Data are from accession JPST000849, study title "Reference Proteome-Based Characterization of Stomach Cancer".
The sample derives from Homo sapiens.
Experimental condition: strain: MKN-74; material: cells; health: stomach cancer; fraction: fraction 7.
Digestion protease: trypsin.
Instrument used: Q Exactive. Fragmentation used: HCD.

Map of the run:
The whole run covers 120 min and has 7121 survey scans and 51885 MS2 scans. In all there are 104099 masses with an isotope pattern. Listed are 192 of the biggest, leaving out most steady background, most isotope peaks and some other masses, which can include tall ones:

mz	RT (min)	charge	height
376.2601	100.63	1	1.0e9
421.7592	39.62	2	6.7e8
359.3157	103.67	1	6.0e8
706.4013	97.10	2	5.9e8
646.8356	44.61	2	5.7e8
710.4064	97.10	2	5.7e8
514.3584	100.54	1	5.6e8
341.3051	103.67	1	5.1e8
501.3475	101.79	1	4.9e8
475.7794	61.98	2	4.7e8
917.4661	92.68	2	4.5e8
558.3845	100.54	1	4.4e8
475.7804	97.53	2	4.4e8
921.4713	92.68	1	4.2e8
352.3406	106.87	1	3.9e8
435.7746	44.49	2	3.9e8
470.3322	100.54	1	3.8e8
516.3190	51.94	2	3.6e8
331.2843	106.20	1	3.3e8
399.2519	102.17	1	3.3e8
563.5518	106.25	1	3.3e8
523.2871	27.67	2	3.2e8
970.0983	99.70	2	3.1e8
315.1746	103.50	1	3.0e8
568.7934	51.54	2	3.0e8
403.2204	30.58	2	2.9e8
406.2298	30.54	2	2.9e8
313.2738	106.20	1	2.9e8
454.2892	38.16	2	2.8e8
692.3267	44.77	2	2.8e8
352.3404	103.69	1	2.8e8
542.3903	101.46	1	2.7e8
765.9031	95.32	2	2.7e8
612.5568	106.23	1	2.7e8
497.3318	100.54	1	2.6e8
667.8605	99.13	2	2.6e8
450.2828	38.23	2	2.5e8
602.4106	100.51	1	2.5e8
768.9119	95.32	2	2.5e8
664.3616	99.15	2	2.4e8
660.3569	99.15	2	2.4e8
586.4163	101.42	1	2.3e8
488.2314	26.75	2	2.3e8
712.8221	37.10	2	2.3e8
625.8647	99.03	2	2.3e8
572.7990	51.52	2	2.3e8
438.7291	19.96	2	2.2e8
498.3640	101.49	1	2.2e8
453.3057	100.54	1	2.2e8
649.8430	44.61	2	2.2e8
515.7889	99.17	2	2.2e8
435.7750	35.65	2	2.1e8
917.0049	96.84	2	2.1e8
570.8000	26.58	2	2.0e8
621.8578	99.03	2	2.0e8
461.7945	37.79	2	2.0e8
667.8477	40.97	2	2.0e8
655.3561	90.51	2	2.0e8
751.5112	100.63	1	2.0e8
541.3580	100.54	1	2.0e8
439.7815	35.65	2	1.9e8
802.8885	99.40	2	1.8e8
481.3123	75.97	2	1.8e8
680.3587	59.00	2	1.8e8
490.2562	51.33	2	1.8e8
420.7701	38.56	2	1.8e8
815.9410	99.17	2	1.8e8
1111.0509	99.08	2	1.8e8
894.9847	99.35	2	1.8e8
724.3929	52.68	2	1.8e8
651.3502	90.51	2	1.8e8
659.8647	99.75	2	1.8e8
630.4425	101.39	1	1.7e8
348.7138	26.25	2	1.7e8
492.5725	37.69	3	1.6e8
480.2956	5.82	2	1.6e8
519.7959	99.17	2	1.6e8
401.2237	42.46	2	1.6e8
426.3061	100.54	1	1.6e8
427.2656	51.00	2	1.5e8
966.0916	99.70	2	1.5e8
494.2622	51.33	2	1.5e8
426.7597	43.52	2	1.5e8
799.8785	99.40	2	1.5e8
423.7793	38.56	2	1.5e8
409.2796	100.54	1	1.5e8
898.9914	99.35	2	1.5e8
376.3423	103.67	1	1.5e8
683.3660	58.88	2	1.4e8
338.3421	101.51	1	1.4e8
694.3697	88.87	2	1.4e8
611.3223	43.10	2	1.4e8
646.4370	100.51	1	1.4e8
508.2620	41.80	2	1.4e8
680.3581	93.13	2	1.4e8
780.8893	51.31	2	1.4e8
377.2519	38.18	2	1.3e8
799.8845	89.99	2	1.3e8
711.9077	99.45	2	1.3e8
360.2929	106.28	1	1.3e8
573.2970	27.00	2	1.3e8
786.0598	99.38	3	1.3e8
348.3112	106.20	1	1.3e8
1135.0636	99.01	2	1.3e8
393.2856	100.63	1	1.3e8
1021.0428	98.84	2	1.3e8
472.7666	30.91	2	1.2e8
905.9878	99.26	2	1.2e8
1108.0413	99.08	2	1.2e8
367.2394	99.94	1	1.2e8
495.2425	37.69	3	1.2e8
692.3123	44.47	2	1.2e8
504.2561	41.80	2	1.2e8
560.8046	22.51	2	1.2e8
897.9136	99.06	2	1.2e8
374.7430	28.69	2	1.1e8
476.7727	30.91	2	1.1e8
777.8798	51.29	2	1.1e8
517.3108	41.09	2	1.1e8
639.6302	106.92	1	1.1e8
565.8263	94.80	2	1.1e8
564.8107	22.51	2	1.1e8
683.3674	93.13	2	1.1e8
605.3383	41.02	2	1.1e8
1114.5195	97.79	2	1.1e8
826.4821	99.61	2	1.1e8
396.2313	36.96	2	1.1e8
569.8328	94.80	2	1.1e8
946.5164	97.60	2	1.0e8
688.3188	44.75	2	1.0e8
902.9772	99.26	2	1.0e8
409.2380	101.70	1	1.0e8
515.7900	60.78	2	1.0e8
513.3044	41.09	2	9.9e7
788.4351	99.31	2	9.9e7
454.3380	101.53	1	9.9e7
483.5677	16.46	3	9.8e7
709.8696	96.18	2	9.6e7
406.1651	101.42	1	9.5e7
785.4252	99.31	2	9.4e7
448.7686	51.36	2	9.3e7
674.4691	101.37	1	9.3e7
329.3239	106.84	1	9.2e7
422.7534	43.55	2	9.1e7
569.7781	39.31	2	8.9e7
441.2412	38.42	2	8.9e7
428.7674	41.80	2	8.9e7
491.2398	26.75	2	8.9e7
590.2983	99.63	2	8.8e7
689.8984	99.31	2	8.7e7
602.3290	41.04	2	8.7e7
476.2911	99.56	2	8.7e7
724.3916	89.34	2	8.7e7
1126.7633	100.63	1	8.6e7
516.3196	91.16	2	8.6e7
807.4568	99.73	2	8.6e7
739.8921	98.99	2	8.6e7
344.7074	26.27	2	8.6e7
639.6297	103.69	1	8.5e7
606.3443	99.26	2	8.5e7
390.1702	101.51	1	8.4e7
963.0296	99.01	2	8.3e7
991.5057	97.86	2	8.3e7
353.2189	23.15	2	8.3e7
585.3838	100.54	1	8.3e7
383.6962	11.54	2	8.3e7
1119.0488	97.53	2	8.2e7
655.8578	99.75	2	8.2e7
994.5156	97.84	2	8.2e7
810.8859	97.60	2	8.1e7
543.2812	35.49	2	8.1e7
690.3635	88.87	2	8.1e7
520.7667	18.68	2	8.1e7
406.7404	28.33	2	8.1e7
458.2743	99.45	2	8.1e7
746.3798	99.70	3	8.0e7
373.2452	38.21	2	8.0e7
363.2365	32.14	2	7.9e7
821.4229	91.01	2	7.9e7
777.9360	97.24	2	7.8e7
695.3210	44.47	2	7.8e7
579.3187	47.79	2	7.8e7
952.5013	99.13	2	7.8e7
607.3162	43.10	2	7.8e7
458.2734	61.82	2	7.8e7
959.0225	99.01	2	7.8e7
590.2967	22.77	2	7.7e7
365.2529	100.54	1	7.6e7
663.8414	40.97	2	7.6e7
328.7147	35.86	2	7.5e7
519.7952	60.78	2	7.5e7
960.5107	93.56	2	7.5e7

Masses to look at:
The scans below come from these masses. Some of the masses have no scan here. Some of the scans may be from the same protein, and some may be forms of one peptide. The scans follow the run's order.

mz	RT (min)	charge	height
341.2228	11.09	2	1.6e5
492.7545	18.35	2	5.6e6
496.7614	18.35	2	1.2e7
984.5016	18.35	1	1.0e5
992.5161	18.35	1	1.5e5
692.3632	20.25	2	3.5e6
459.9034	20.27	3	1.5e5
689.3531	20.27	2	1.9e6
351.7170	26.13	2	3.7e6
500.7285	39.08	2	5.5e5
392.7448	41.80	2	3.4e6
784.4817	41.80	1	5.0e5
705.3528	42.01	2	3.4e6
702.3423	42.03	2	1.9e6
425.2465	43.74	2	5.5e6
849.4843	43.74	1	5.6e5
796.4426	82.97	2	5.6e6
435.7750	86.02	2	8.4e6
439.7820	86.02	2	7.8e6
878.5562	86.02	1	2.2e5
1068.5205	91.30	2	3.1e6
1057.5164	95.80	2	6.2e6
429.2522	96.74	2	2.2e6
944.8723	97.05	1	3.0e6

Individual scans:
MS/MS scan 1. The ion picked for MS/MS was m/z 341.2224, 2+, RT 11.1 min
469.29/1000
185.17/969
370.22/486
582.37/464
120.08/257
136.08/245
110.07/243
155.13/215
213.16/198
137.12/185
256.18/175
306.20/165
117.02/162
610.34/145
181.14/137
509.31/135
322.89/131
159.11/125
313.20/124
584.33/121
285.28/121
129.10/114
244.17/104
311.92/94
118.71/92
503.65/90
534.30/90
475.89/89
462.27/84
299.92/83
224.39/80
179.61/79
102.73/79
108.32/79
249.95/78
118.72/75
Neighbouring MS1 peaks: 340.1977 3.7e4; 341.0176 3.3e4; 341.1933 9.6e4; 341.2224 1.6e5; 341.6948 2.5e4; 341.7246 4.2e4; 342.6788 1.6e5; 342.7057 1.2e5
Identified fragments: 155.13 -> y1 +K[Label:13C(6)15N(2)]; 256.18 -> y2 +T; 313.20 -> y3 +G; 370.22 -> y4 +G; 469.29 -> y5 +V; 582.37 -> y6 +L; 213.16 -> b2 +VL; 137.12 -> y1-H2O; 509.31 -> b6-H2O; 185.17 -> a2
Ranking:
- VLVGGTK[Label:13C(6)15N(2)] 99%
From: CAP-Gly domain-containing linker protein 1 (CLIP1, P30622) (or a close relative)

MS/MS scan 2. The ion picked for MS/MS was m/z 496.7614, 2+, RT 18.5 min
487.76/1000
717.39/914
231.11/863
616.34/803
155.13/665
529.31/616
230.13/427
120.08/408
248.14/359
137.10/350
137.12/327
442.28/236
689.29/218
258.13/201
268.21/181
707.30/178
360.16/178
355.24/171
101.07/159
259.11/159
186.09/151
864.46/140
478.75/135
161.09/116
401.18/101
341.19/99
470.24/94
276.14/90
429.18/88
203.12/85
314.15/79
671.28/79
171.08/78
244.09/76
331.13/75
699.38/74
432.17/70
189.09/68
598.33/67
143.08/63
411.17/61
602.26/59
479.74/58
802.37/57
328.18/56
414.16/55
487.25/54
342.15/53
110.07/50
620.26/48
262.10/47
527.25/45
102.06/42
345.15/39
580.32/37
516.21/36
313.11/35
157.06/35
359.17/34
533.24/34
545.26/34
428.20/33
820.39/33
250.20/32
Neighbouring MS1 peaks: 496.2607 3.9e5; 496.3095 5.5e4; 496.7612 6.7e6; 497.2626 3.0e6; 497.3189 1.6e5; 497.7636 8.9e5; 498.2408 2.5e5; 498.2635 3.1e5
Identified fragments: 155.13 -> y1 +K[Label:13C(6)15N(2)]; 268.21 -> y2 +I; 355.24 -> y3 +S; 442.28 -> y4 +S; 529.31 -> y5 +S; 616.34 -> y6 +S; 717.39 -> y7 +T; 864.46 -> y8 +F; 276.14 -> b2 +QF; 137.12 -> y1-H2O; 250.20 -> y2-H2O; 598.33 -> y6-H2O; 699.38 -> y7-H2O; 258.13 -> b2-H2O; 259.11 -> b2-NH3; 359.17 -> b3-H2O; 360.16 -> b3-NH3; 533.24 -> b5-H2O; 620.26 -> b6-H2O; 707.30 -> b7-H2O; 820.39 -> b8-H2O; 101.07 -> a1; 248.14 -> a2; 487.76 -> p-H2O(2+); 161.09 -> TS-CO internal; 171.08 -> TS-H2O internal; 189.09 -> TS internal; 244.09 -> SSS-H2O internal; 262.10 -> SSS internal; 120.08 -> imm(F)
Ranking:
- QFTSSSSIK[Label:13C(6)15N(2)] 99%
From: Keratin, type I cytoskeletal 17 (KRT17, Q04695) (or a close relative), a common contaminant

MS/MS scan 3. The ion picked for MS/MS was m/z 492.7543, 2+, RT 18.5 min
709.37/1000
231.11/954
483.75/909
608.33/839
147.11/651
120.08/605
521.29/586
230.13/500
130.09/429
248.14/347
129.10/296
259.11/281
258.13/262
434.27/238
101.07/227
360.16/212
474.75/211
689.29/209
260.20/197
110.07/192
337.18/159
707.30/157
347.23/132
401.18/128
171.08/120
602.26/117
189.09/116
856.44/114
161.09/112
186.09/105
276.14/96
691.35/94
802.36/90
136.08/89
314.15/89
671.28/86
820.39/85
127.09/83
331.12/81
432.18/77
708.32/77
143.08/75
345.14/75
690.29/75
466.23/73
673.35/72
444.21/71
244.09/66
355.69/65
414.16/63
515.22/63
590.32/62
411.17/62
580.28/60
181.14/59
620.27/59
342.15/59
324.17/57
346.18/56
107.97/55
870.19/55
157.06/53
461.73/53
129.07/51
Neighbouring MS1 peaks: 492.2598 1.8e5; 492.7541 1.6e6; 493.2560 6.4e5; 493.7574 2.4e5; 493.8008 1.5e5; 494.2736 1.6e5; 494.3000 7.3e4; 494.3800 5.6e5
Against scan 2, the neutral mass is about 8.01 Da lighter. Shared peaks include scan 2's b2. Shifted by that mass: that scan's y1 to 147.11, y2 to 260.20, y3 to 347.23, y4 to 434.27, y5 to 521.29.
Identified fragments: 147.11 -> y1 +K; 260.20 -> y2 +I; 347.23 -> y3 +S; 434.27 -> y4 +S; 521.29 -> y5 +S; 608.33 -> y6 +S; 709.37 -> y7 +T; 856.44 -> y8 +F; 276.14 -> b2 +QF; 129.10 -> y1-H2O; 130.09 -> y1-NH3; 590.32 -> y6-H2O; 346.18 -> y7-H2O(2+); 258.13 -> b2-H2O; 259.11 -> b2-NH3; 360.16 -> b3-NH3; 620.27 -> b6-H2O; 707.30 -> b7-H2O; 820.39 -> b8-H2O; 101.07 -> a1; 248.14 -> a2; 483.75 -> p-H2O(2+); 161.09 -> TS-CO internal; 171.08 -> TS-H2O internal; 189.09 -> TS internal; 120.08 -> imm(F)
Ranking:
- QFTSSSSIK 99%
From: Keratin, type I cytoskeletal 17 (KRT17, Q04695) (or a close relative), a common contaminant

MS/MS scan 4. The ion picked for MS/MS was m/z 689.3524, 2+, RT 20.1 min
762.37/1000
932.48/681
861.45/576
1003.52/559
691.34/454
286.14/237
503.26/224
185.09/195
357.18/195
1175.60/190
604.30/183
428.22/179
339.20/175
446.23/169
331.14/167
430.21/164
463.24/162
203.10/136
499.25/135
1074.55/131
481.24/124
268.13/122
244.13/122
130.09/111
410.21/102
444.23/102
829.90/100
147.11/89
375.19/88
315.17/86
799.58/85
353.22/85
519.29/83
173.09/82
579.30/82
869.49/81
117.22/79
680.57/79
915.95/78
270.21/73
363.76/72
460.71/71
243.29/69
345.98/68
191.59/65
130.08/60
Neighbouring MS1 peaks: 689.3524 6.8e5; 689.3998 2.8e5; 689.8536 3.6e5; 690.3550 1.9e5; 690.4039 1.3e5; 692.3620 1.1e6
Identified fragments: 446.23 -> y4; 503.26 -> y5 +G; 604.30 -> y6 +T; 691.34 -> y7 +S; 762.37 -> y8 +A; 861.45 -> y9 +V; 1003.52 -> y11 +AA; 1074.55 -> y12 +A; 1175.60 -> y13 +T; 203.10 -> b2 +TT; 375.19 -> b4 +TA; 932.48 -> b11; 579.30 -> y13-H2O(2+); 185.09 -> b2-H2O; 286.14 -> b3-H2O; 357.18 -> b4-H2O; 428.22 -> b5-H2O; 499.25 -> b6-H2O; 173.09 -> TA internal; 315.17 -> TAAA internal
Ranking:
- TTTAAAVASTGPSSR 99%
From: Microtubule-associated protein 4 (MAP4, P27816)

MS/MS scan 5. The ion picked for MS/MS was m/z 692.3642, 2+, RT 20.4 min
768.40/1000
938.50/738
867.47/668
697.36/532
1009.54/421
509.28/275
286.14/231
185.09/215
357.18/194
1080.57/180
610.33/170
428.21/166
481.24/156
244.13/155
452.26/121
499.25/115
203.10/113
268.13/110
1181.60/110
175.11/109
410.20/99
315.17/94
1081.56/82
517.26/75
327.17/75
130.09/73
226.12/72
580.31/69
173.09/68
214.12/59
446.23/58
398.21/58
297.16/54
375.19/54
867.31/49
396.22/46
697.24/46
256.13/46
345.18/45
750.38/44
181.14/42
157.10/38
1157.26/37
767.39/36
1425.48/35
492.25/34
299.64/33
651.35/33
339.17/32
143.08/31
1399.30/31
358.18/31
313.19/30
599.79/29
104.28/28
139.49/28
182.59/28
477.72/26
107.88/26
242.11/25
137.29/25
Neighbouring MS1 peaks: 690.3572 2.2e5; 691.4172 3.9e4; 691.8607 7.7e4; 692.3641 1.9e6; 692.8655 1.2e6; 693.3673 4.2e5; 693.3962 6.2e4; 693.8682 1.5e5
Compared with scan 4, this peptide measures about 6.02 Da heavier. The peaks in common include that scan's b2 and b4. Shifted by that mass: scan 4's y4 to 452.26, y5 to 509.28, y6 to 610.33, y7 to 697.36, y8 to 768.40.
Identified fragments: 181.14 -> y1 +R[Label:13C(6)]; 452.26 -> y4 +PSS; 509.28 -> y5 +G; 610.33 -> y6 +T; 697.36 -> y7 +S; 768.40 -> y8 +A; 867.47 -> y9 +V; 938.50 -> y10 +A; 1009.54 -> y11 +A; 1080.57 -> y12 +A; 203.10 -> b2 +TT; 375.19 -> b4 +TA; 446.23 -> b5 +A; 517.26 -> b6 +A; 492.25 -> y5-NH3; 750.38 -> y8-H2O; 185.09 -> b2-H2O; 286.14 -> b3-H2O; 357.18 -> b4-H2O; 428.21 -> b5-H2O; 499.25 -> b6-H2O; 175.11 -> a2; 143.08 -> AA internal; 173.09 -> TA internal; 214.12 -> AAA internal; 226.12 -> TAA-H2O internal; 242.11 -> GPS internal; 244.13 -> TAA internal; 256.13 -> TGP internal; 313.19 -> AAAV internal; 315.17 -> TAAA internal; 345.18 -> TTAA internal
Ranking:
- TTTAAAVASTGPSSR[Label:13C(6)] 99%
From: Microtubule-associated protein 4 (MAP4, P27816)

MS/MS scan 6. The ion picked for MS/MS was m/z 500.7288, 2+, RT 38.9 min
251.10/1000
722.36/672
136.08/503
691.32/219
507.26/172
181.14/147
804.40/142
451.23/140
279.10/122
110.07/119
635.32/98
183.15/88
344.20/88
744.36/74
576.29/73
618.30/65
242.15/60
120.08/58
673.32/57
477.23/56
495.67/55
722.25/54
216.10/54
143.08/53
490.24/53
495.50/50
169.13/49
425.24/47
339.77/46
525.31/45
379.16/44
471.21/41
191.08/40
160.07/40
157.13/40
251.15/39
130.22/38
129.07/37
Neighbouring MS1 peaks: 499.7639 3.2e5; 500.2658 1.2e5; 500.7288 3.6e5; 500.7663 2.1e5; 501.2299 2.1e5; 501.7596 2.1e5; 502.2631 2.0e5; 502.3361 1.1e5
Identified fragments: 181.14 -> y1 +R[Label:13C(6)]; 344.20 -> y2 +Y; 507.26 -> y3 +Y; 635.32 -> y4 +Q; 722.36 -> y5 +S; 279.10 -> b2 +DY; 490.24 -> y3-NH3; 618.30 -> y4-NH3; 251.10 -> a2; 216.10 -> SQ internal; 136.08 -> imm(Y)
Ranking:
- DYSQYYR[Label:13C(6)] 99%
From: Keratin, type I cytoskeletal 17 (KRT17, Q04695) (or a close relative), a common contaminant

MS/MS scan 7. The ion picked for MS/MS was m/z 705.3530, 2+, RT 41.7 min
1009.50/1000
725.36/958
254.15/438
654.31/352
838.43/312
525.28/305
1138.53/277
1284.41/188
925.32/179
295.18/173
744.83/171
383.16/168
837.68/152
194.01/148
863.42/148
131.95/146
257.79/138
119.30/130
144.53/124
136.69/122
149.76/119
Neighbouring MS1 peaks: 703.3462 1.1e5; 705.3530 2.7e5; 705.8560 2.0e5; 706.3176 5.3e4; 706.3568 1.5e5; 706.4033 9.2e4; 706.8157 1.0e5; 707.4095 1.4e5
Identified fragments: 295.18 -> y2 +NR[Label:13C(6)]; 525.28 -> y4 +TE; 654.31 -> y5 +E; 725.36 -> y6 +A; 838.43 -> y7 +L; 1009.50 -> y9 +GN; 1138.53 -> y10 +E; 254.15 -> b3-H2O
Ranking:
- ASLEGNLAETENR[Label:13C(6)] 99%
From: Keratin, type I cytoskeletal 17 (KRT17, Q04695) (or a close relative), a common contaminant

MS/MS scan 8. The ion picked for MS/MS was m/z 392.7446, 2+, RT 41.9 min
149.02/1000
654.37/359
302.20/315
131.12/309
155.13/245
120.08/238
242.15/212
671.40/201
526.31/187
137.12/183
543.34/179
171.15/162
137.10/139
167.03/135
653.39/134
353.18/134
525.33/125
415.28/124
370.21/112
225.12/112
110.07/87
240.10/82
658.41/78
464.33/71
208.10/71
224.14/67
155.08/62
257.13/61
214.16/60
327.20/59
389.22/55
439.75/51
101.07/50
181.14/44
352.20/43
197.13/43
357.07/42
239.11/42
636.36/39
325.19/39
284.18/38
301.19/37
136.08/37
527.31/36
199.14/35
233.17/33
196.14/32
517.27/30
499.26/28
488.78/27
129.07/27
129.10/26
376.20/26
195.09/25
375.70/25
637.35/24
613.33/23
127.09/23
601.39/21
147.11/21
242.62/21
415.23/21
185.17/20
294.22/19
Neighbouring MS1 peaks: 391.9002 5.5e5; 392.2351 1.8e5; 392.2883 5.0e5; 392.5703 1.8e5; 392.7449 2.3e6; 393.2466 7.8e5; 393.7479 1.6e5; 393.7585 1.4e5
Identified fragments: 155.13 -> y1 +K[Label:13C(6)15N(2)]; 415.28 -> y3 +FL; 543.34 -> y4 +Q; 671.40 -> y6 +GA; 242.15 -> b3 +LGA; 370.21 -> b4 +Q; 517.27 -> b5 +F; 137.12 -> y1-H2O; 525.33 -> y4-H2O; 526.31 -> y4-NH3; 654.37 -> y6-NH3; 224.14 -> b3-H2O; 352.20 -> b4-H2O; 353.18 -> b4-NH3; 499.26 -> b5-H2O; 214.16 -> a3; 257.13 -> GAQ internal; 389.22 -> QFL internal; 101.07 -> imm(Q); 120.08 -> imm(F)
Ranking:
- LGAQFLK[Label:13C(6)15N(2)] 98%
From: MANSC domain-containing protein 4 (MANSC4, A6NHS7)

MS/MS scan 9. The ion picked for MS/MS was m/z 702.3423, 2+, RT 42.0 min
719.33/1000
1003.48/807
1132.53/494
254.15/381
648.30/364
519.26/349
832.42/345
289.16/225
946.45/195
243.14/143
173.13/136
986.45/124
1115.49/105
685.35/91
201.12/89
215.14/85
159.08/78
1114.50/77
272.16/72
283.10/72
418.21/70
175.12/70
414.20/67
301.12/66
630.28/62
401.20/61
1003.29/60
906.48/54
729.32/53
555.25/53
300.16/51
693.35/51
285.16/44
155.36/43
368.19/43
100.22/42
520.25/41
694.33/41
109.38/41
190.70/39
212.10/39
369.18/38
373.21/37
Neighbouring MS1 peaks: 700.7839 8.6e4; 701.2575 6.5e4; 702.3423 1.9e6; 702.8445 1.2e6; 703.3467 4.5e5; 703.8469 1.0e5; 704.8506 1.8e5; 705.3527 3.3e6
Relative to scan 7, the neutral mass is about 6.02 Da lighter. Shifted by that mass: scan 7's y2 to 289.16, y4 to 519.26, y5 to 648.30, y6 to 719.33, y7 to 832.42.
Identified fragments: 175.12 -> y1 +R; 289.16 -> y2 +N; 418.21 -> y3 +E; 519.26 -> y4 +T; 648.30 -> y5 +E; 719.33 -> y6 +A; 832.42 -> y7 +L; 946.45 -> y8 +N; 1003.48 -> y9 +G; 1132.53 -> y10 +E; 159.08 -> b2 +AS; 272.16 -> b3 +L; 401.20 -> b4 +E; 685.35 -> b7 +GNL; 630.28 -> y5-H2O; 986.45 -> y9-NH3; 1115.49 -> y10-NH3; 254.15 -> b3-H2O; 555.25 -> b6-NH3; 173.13 -> SL-CO internal; 201.12 -> SL internal; 215.14 -> LE-CO internal; 243.14 -> LE internal; 283.10 -> EGN-H2O internal; 285.16 -> GNL internal; 300.16 -> LEG internal; 301.12 -> EGN internal; 414.20 -> LEGN internal
Ranking:
- ASLEGNLAETENR 99%
From: Keratin, type I cytoskeletal 17 (KRT17, Q04695) (or a close relative), a common contaminant

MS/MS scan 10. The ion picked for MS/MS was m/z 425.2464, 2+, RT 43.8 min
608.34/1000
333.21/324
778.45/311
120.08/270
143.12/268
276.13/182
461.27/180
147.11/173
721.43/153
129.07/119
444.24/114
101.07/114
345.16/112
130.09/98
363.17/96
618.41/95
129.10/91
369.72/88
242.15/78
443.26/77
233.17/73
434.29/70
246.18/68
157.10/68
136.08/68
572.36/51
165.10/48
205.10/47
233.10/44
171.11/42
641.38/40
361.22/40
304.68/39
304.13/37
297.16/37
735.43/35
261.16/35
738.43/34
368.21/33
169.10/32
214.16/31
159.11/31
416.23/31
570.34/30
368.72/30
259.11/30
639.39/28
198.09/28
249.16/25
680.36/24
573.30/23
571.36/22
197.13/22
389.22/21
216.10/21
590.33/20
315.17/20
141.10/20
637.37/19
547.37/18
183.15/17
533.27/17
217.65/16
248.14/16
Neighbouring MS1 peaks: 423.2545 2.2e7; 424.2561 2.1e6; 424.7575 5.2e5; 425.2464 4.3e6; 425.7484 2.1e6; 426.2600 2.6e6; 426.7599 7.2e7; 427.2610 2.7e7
Identified fragments: 147.11 -> y1 +K; 246.18 -> y2 +V; 333.21 -> y3 +S; 461.27 -> y4 +Q; 608.34 -> y5 +F; 304.68 -> y5(2+); 721.43 -> y6 +I; 361.22 -> y6(2+); 778.45 -> y7 +G; 129.07 -> b2 +AG; 242.15 -> b3 +I; 389.22 -> b4 +F; 129.10 -> y1-H2O; 130.09 -> y1-NH3; 443.26 -> y4-H2O; 444.24 -> y4-NH3; 590.33 -> y5-H2O; 101.07 -> a2; 214.16 -> a3; 143.12 -> GI-CO internal; 171.11 -> GI internal; 198.09 -> QS-H2O internal; 216.10 -> QS internal; 233.17 -> IF-CO internal; 248.14 -> FQ-CO internal; 261.16 -> IF internal; 276.13 -> FQ internal; 297.16 -> QSV-H2O internal; 315.17 -> QSV internal; 345.16 -> FQS-H2O internal; 363.17 -> FQS internal; 120.08 -> imm(F)
Ranking:
- AGIFQSVK 99%
From: Cytochrome c oxidase subunit 6C (COX6C, P09669)

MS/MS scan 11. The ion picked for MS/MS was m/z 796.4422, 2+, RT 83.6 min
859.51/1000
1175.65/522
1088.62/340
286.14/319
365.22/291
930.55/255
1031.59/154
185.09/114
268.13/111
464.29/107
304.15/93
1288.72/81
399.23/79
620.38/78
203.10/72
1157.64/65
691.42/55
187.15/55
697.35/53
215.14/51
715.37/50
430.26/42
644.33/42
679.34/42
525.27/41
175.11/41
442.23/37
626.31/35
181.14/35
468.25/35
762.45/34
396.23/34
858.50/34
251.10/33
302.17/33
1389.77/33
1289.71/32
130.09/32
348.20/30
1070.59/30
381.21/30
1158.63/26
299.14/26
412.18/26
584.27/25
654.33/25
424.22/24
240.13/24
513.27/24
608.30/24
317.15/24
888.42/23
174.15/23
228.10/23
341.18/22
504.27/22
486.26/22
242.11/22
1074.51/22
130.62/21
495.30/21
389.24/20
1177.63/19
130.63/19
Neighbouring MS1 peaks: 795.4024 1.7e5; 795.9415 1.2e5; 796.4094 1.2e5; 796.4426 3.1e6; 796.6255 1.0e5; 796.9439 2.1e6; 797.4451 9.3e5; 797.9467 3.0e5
Identified fragments: 181.14 -> y1 +R[Label:13C(6)]; 365.22 -> y3 +PS; 464.29 -> y4 +V; 620.38 -> y6 +GV; 691.42 -> y7 +A; 762.45 -> y8 +A; 859.51 -> y9 +P; 430.26 -> y9(2+); 930.55 -> y10 +A; 1031.59 -> y11 +T; 1088.62 -> y12 +G; 1175.65 -> y13 +S; 1288.72 -> y14 +L; 1389.77 -> y15 +T; 203.10 -> b2 +TT; 304.15 -> b3 +T; 504.27 -> b5 +LS; 348.20 -> y3-NH3; 1157.64 -> y13-H2O; 1158.63 -> y13-NH3; 185.09 -> b2-H2O; 286.14 -> b3-H2O; 399.23 -> b4-H2O; 486.26 -> b5-H2O; 644.33 -> b7-H2O; 715.37 -> b8-H2O; 175.11 -> a2; 187.15 -> TL-CO internal; 215.14 -> TL internal; 240.13 -> APA internal; 302.17 -> TLS internal; 317.15 -> SGTA internal; 341.18 -> TAPA internal; 396.23 -> PAAGV internal; 495.30 -> PAAGVV internal
Ranking:
- TTTLSGTAPAAGVVPSR[Label:13C(6)] 99%
From: Microtubule-associated protein 4 (MAP4, P27816)

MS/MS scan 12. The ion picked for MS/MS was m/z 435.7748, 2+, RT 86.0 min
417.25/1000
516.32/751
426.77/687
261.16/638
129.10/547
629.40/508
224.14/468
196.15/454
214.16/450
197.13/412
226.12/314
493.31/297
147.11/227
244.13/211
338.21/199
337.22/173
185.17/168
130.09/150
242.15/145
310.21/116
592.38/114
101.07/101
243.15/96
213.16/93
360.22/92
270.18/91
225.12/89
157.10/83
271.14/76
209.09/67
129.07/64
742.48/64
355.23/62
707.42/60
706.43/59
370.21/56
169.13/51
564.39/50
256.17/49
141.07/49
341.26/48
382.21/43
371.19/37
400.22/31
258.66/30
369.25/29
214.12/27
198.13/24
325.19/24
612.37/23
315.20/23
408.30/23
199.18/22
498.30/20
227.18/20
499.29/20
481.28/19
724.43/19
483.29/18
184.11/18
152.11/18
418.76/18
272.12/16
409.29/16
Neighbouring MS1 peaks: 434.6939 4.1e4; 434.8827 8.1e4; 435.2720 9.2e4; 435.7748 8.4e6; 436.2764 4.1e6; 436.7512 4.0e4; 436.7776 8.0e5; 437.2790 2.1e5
Identified fragments: 147.11 -> y1 +K; 261.16 -> y2 +N; 360.22 -> y3 +V; 417.25 -> y4 +G; 516.32 -> y5 +V; 258.66 -> y5(2+); 629.40 -> y6 +I; 315.20 -> y6(2+); 742.48 -> y7 +L; 242.15 -> b2 +QL; 355.23 -> b3 +I; 724.43 -> b7; 129.10 -> y1-H2O; 130.09 -> y1-NH3; 243.15 -> y2-H2O; 244.13 -> y2-NH3; 400.22 -> y4-NH3; 499.29 -> y5-NH3; 612.37 -> y6-NH3; 224.14 -> b2-H2O; 225.12 -> b2-NH3; 337.22 -> b3-H2O; 338.21 -> b3-NH3; 493.31 -> b5-H2O; 592.38 -> b6-H2O; 706.43 -> b7-H2O; 707.42 -> b7-NH3; 101.07 -> a1; 214.16 -> a2; 426.77 -> p-H2O(2+); 157.10 -> VG internal; 185.17 -> IV-CO internal; 199.18 -> LI-CO internal; 213.16 -> IV internal; 214.12 -> VN internal; 227.18 -> LI internal; 256.17 -> VGV internal; 270.18 -> IVG internal; 271.14 -> GVN internal; 369.25 -> IVGV internal; 370.21 -> VGVN internal
Ranking:
- QLIVGVNK 95%
From: Elongation factor 1-alpha 1 (EEF1A1, P68104) (or a close relative)

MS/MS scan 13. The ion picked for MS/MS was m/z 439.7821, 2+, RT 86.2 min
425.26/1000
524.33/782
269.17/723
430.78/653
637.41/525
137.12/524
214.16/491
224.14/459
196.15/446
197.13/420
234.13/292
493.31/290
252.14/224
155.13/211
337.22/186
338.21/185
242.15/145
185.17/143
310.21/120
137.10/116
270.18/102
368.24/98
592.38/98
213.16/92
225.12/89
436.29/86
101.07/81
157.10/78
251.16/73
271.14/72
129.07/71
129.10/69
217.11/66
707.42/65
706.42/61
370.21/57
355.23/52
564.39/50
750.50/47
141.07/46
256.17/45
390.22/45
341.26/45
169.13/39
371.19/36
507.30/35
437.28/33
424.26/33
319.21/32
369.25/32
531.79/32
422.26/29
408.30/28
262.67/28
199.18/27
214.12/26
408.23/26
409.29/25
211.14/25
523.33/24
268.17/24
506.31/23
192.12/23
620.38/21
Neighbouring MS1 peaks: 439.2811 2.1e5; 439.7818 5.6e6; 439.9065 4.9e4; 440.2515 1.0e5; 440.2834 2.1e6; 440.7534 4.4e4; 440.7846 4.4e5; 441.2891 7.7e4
Against scan 12, this peptide measures about 8.01 Da heavier. The peaks in common include scan 12's b2 and b3. Shifted by that mass: that scan's y1 to 155.13, y2 to 269.17, y3 to 368.24, y4 to 425.26, y5 to 524.33.
Identified fragments: 155.13 -> y1 +K[Label:13C(6)15N(2)]; 269.17 -> y2 +N; 368.24 -> y3 +V; 425.26 -> y4 +G; 524.33 -> y5 +V; 262.67 -> y5(2+); 637.41 -> y6 +I; 319.21 -> y6(2+); 750.50 -> y7 +L; 242.15 -> b2 +QL; 355.23 -> b3 +I; 137.12 -> y1-H2O; 251.16 -> y2-H2O; 252.14 -> y2-NH3; 408.23 -> y4-NH3; 507.30 -> y5-NH3; 620.38 -> y6-NH3; 224.14 -> b2-H2O; 225.12 -> b2-NH3; 337.22 -> b3-H2O; 338.21 -> b3-NH3; 436.29 -> b4-H2O; 493.31 -> b5-H2O; 592.38 -> b6-H2O; 706.42 -> b7-H2O; 707.42 -> b7-NH3; 101.07 -> a1; 214.16 -> a2; 430.78 -> p-H2O(2+); 129.10 -> VG-CO internal; 157.10 -> VG internal; 185.17 -> IV-CO internal; 213.16 -> IV internal; 214.12 -> VN internal; 256.17 -> VGV internal; 270.18 -> IVG internal; 271.14 -> GVN internal; 369.25 -> IVGV internal; 370.21 -> VGVN internal
Ranking:
- QLIVGVNK[Label:13C(6)15N(2)] 98%
From: Elongation factor 1-alpha 1 (EEF1A1, P68104) (or a close relative)

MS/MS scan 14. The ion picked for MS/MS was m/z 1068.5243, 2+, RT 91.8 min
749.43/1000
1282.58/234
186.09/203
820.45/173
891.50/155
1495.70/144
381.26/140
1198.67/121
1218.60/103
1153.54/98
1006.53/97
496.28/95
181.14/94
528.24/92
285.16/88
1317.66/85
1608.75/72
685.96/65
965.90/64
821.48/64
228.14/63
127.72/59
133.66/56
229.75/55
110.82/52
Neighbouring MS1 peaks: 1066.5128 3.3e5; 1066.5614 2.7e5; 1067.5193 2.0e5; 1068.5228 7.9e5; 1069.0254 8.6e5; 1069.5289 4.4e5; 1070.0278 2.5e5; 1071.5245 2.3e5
Identified fragments: 181.14 -> y1 +R[Label:13C(6)]; 381.26 -> y3 +LS; 496.28 -> y4 +D; 749.43 -> y7 +PGV; 820.45 -> y8 +A; 891.50 -> y9 +A; 1006.53 -> y10 +D; 1153.54 -> y11 +M[Oxidation]; 1282.58 -> y12 +E; 1495.70 -> y14 +NV; 186.09 -> b2 +GQ; 285.16 -> b3 +V; 528.24 -> b6 +GGE; 1218.60 -> y12-CH4SO; 228.14 -> QV internal
Ranking:
- GQVGGEINVEM[Oxidation]DAAPGVDLSR[Label:13C(6)] 99%
From: Keratin, type I cytoskeletal 17 (KRT17, Q04695) (or a close relative), a common contaminant

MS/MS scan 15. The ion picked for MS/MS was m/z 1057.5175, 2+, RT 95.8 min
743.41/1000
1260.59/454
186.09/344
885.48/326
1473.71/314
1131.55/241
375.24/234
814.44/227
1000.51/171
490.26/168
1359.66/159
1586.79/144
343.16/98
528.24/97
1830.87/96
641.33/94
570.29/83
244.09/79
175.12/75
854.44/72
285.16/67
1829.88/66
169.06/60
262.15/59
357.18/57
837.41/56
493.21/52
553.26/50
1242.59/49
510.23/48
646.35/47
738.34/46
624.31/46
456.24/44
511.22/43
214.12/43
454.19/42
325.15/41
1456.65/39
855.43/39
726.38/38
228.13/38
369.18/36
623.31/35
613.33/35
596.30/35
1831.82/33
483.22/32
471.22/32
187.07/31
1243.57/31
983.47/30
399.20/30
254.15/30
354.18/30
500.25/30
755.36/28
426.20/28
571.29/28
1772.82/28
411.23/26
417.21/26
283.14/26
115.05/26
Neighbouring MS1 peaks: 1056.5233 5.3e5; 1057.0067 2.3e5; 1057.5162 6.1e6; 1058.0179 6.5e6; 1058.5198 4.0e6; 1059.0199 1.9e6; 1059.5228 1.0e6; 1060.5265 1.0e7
Relative to scan 14, this peptide measures about 22.01 Da lighter. Shared peaks include scan 14's b2, b3 and b6. Shifted by that mass: that scan's y11 to 1131.55, y12 to 1260.59, y14 to 1473.71.
Identified fragments: 175.12 -> y1 +R; 262.15 -> y2 +S; 375.24 -> y3 +L; 490.26 -> y4 +D; 646.35 -> y6 +GV; 743.41 -> y7 +P; 814.44 -> y8 +A; 885.48 -> y9 +A; 1000.51 -> y10 +D; 1131.55 -> y11 +M; 1260.59 -> y12 +E; 1359.66 -> y13 +V; 1473.71 -> y14 +N; 1586.79 -> y15 +I; 1829.88 -> y18 +GGE; 186.09 -> b2 +GQ; 285.16 -> b3 +V; 399.20 -> b5 +GG; 528.24 -> b6 +E; 641.33 -> b7 +I; 755.36 -> b8 +N; 854.44 -> b9 +V; 726.38 -> y7-NH3; 1242.59 -> y12-H2O; 1243.57 -> y12-NH3; 169.06 -> b2-NH3; 325.15 -> b4-NH3; 510.23 -> b6-H2O; 511.22 -> b6-NH3; 623.31 -> b7-H2O; 738.34 -> b8-NH3; 837.41 -> b9-NH3; 500.25 -> a6; 115.05 -> GG internal; 187.07 -> GE internal; 214.12 -> NV internal; 228.13 -> QV internal; 244.09 -> GGE internal; 254.15 -> PGV internal; 343.16 -> NVE internal; 357.18 -> EIN internal; 369.18 -> PGVD internal; 456.24 -> EINV internal; 1830.87 -> y18 isotope
Ranking:
- GQVGGEINVEMDAAPGVDLSR 99%
From: Keratin, type I cytoskeletal 17 (KRT17, Q04695) (or a close relative), a common contaminant

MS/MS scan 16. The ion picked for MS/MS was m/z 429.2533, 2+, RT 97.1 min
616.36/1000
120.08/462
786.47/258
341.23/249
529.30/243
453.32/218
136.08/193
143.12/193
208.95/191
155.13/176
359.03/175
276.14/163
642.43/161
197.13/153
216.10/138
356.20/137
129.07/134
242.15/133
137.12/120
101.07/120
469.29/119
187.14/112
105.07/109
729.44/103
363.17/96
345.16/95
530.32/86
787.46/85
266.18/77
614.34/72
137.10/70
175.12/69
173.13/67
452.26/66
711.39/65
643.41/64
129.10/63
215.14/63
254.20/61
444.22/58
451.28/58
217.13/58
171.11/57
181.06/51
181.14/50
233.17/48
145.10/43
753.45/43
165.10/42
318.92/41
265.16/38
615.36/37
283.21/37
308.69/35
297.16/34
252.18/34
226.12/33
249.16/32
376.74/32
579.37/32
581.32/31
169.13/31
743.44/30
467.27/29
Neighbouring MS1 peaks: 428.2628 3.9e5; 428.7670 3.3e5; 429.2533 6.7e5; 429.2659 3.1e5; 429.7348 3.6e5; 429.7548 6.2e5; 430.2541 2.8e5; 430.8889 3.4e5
Against scan 10, this peptide measures about 8.01 Da heavier. The peaks in common include scan 10's b2 and b3. Moved by the same mass: that scan's y1 to 155.13, y2 to 254.20, y3 to 341.23, y4 to 469.29, y5 to 616.36.
Identified fragments: 155.13 -> y1 +K[Label:13C(6)15N(2)]; 254.20 -> y2 +V; 341.23 -> y3 +S; 469.29 -> y4 +Q; 616.36 -> y5 +F; 729.44 -> y6 +I; 786.47 -> y7 +G; 129.07 -> b2 +AG; 242.15 -> b3 +I; 137.12 -> y1-H2O; 451.28 -> y4-H2O; 452.26 -> y4-NH3; 101.07 -> a2; 143.12 -> GI-CO internal; 171.11 -> GI internal; 216.10 -> QS internal; 276.14 -> FQ internal; 345.16 -> FQS-H2O internal; 363.17 -> FQS internal; 120.08 -> imm(F)
Ranking:
- AGIFQSVK[Label:13C(6)15N(2)] 99%
From: Cytochrome c oxidase subunit 6C (COX6C, P09669)

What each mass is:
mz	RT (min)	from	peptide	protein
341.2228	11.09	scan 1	VLVGGTK[Label:13C(6)15N(2)]	CLIP1 (or a close relative)
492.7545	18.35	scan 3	QFTSSSSIK	KRT17 (or a close relative), a contaminant
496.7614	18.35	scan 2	QFTSSSSIK[Label:13C(6)15N(2)]	KRT17 (or a close relative), a contaminant
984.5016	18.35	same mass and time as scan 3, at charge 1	QFTSSSSIK	KRT17 (or a close relative), a contaminant
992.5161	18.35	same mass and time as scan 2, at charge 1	QFTSSSSIK[Label:13C(6)15N(2)]	KRT17 (or a close relative), a contaminant
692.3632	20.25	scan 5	TTTAAAVASTGPSSR[Label:13C(6)]	MAP4
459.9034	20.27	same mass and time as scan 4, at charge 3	TTTAAAVASTGPSSR	MAP4
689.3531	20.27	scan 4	TTTAAAVASTGPSSR	MAP4
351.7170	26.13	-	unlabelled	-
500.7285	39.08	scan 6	DYSQYYR[Label:13C(6)]	KRT17 (or a close relative), a contaminant
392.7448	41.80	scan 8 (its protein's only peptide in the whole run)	LGAQFLK[Label:13C(6)15N(2)]	MANSC4 (rests on one peptide)
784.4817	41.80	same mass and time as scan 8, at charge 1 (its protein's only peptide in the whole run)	LGAQFLK[Label:13C(6)15N(2)]	MANSC4 (rests on one peptide)
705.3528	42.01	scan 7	ASLEGNLAETENR[Label:13C(6)]	KRT17 (or a close relative), a contaminant
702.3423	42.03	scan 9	ASLEGNLAETENR	KRT17 (or a close relative), a contaminant
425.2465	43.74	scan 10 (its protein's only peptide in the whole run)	AGIFQSVK	COX6C (rests on one peptide)
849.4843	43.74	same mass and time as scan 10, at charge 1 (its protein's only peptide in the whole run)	AGIFQSVK	COX6C (rests on one peptide)
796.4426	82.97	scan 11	TTTLSGTAPAAGVVPSR[Label:13C(6)]	MAP4
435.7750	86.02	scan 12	QLIVGVNK	EEF1A1 (or a close relative)
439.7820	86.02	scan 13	QLIVGVNK[Label:13C(6)15N(2)]	EEF1A1 (or a close relative)
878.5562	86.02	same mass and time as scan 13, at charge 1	QLIVGVNK[Label:13C(6)15N(2)]	EEF1A1 (or a close relative)
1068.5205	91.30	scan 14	GQVGGEINVEM[Oxidation]DAAPGVDLSR[Label:13C(6)]	KRT17 (or a close relative), a contaminant
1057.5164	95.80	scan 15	GQVGGEINVEMDAAPGVDLSR	KRT17 (or a close relative), a contaminant
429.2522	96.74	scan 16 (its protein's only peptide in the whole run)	AGIFQSVK[Label:13C(6)15N(2)]	COX6C (rests on one peptide)
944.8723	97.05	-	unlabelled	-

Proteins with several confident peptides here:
- Scans 2, 3, 6, 7, 9, 14 and 15: 4 peptides of Keratin, type I cytoskeletal 17 (KRT17, Q04695), a common contaminant. These scans cover residues 7-15, 130-136, 231-251 and 322-334 of its 432 residues.
- Scans 4, 5 and 11: 2 peptides of Microtubule-associated protein 4 (MAP4, P27816). These scans cover residues 810-824 and 872-888 of its 1152 residues.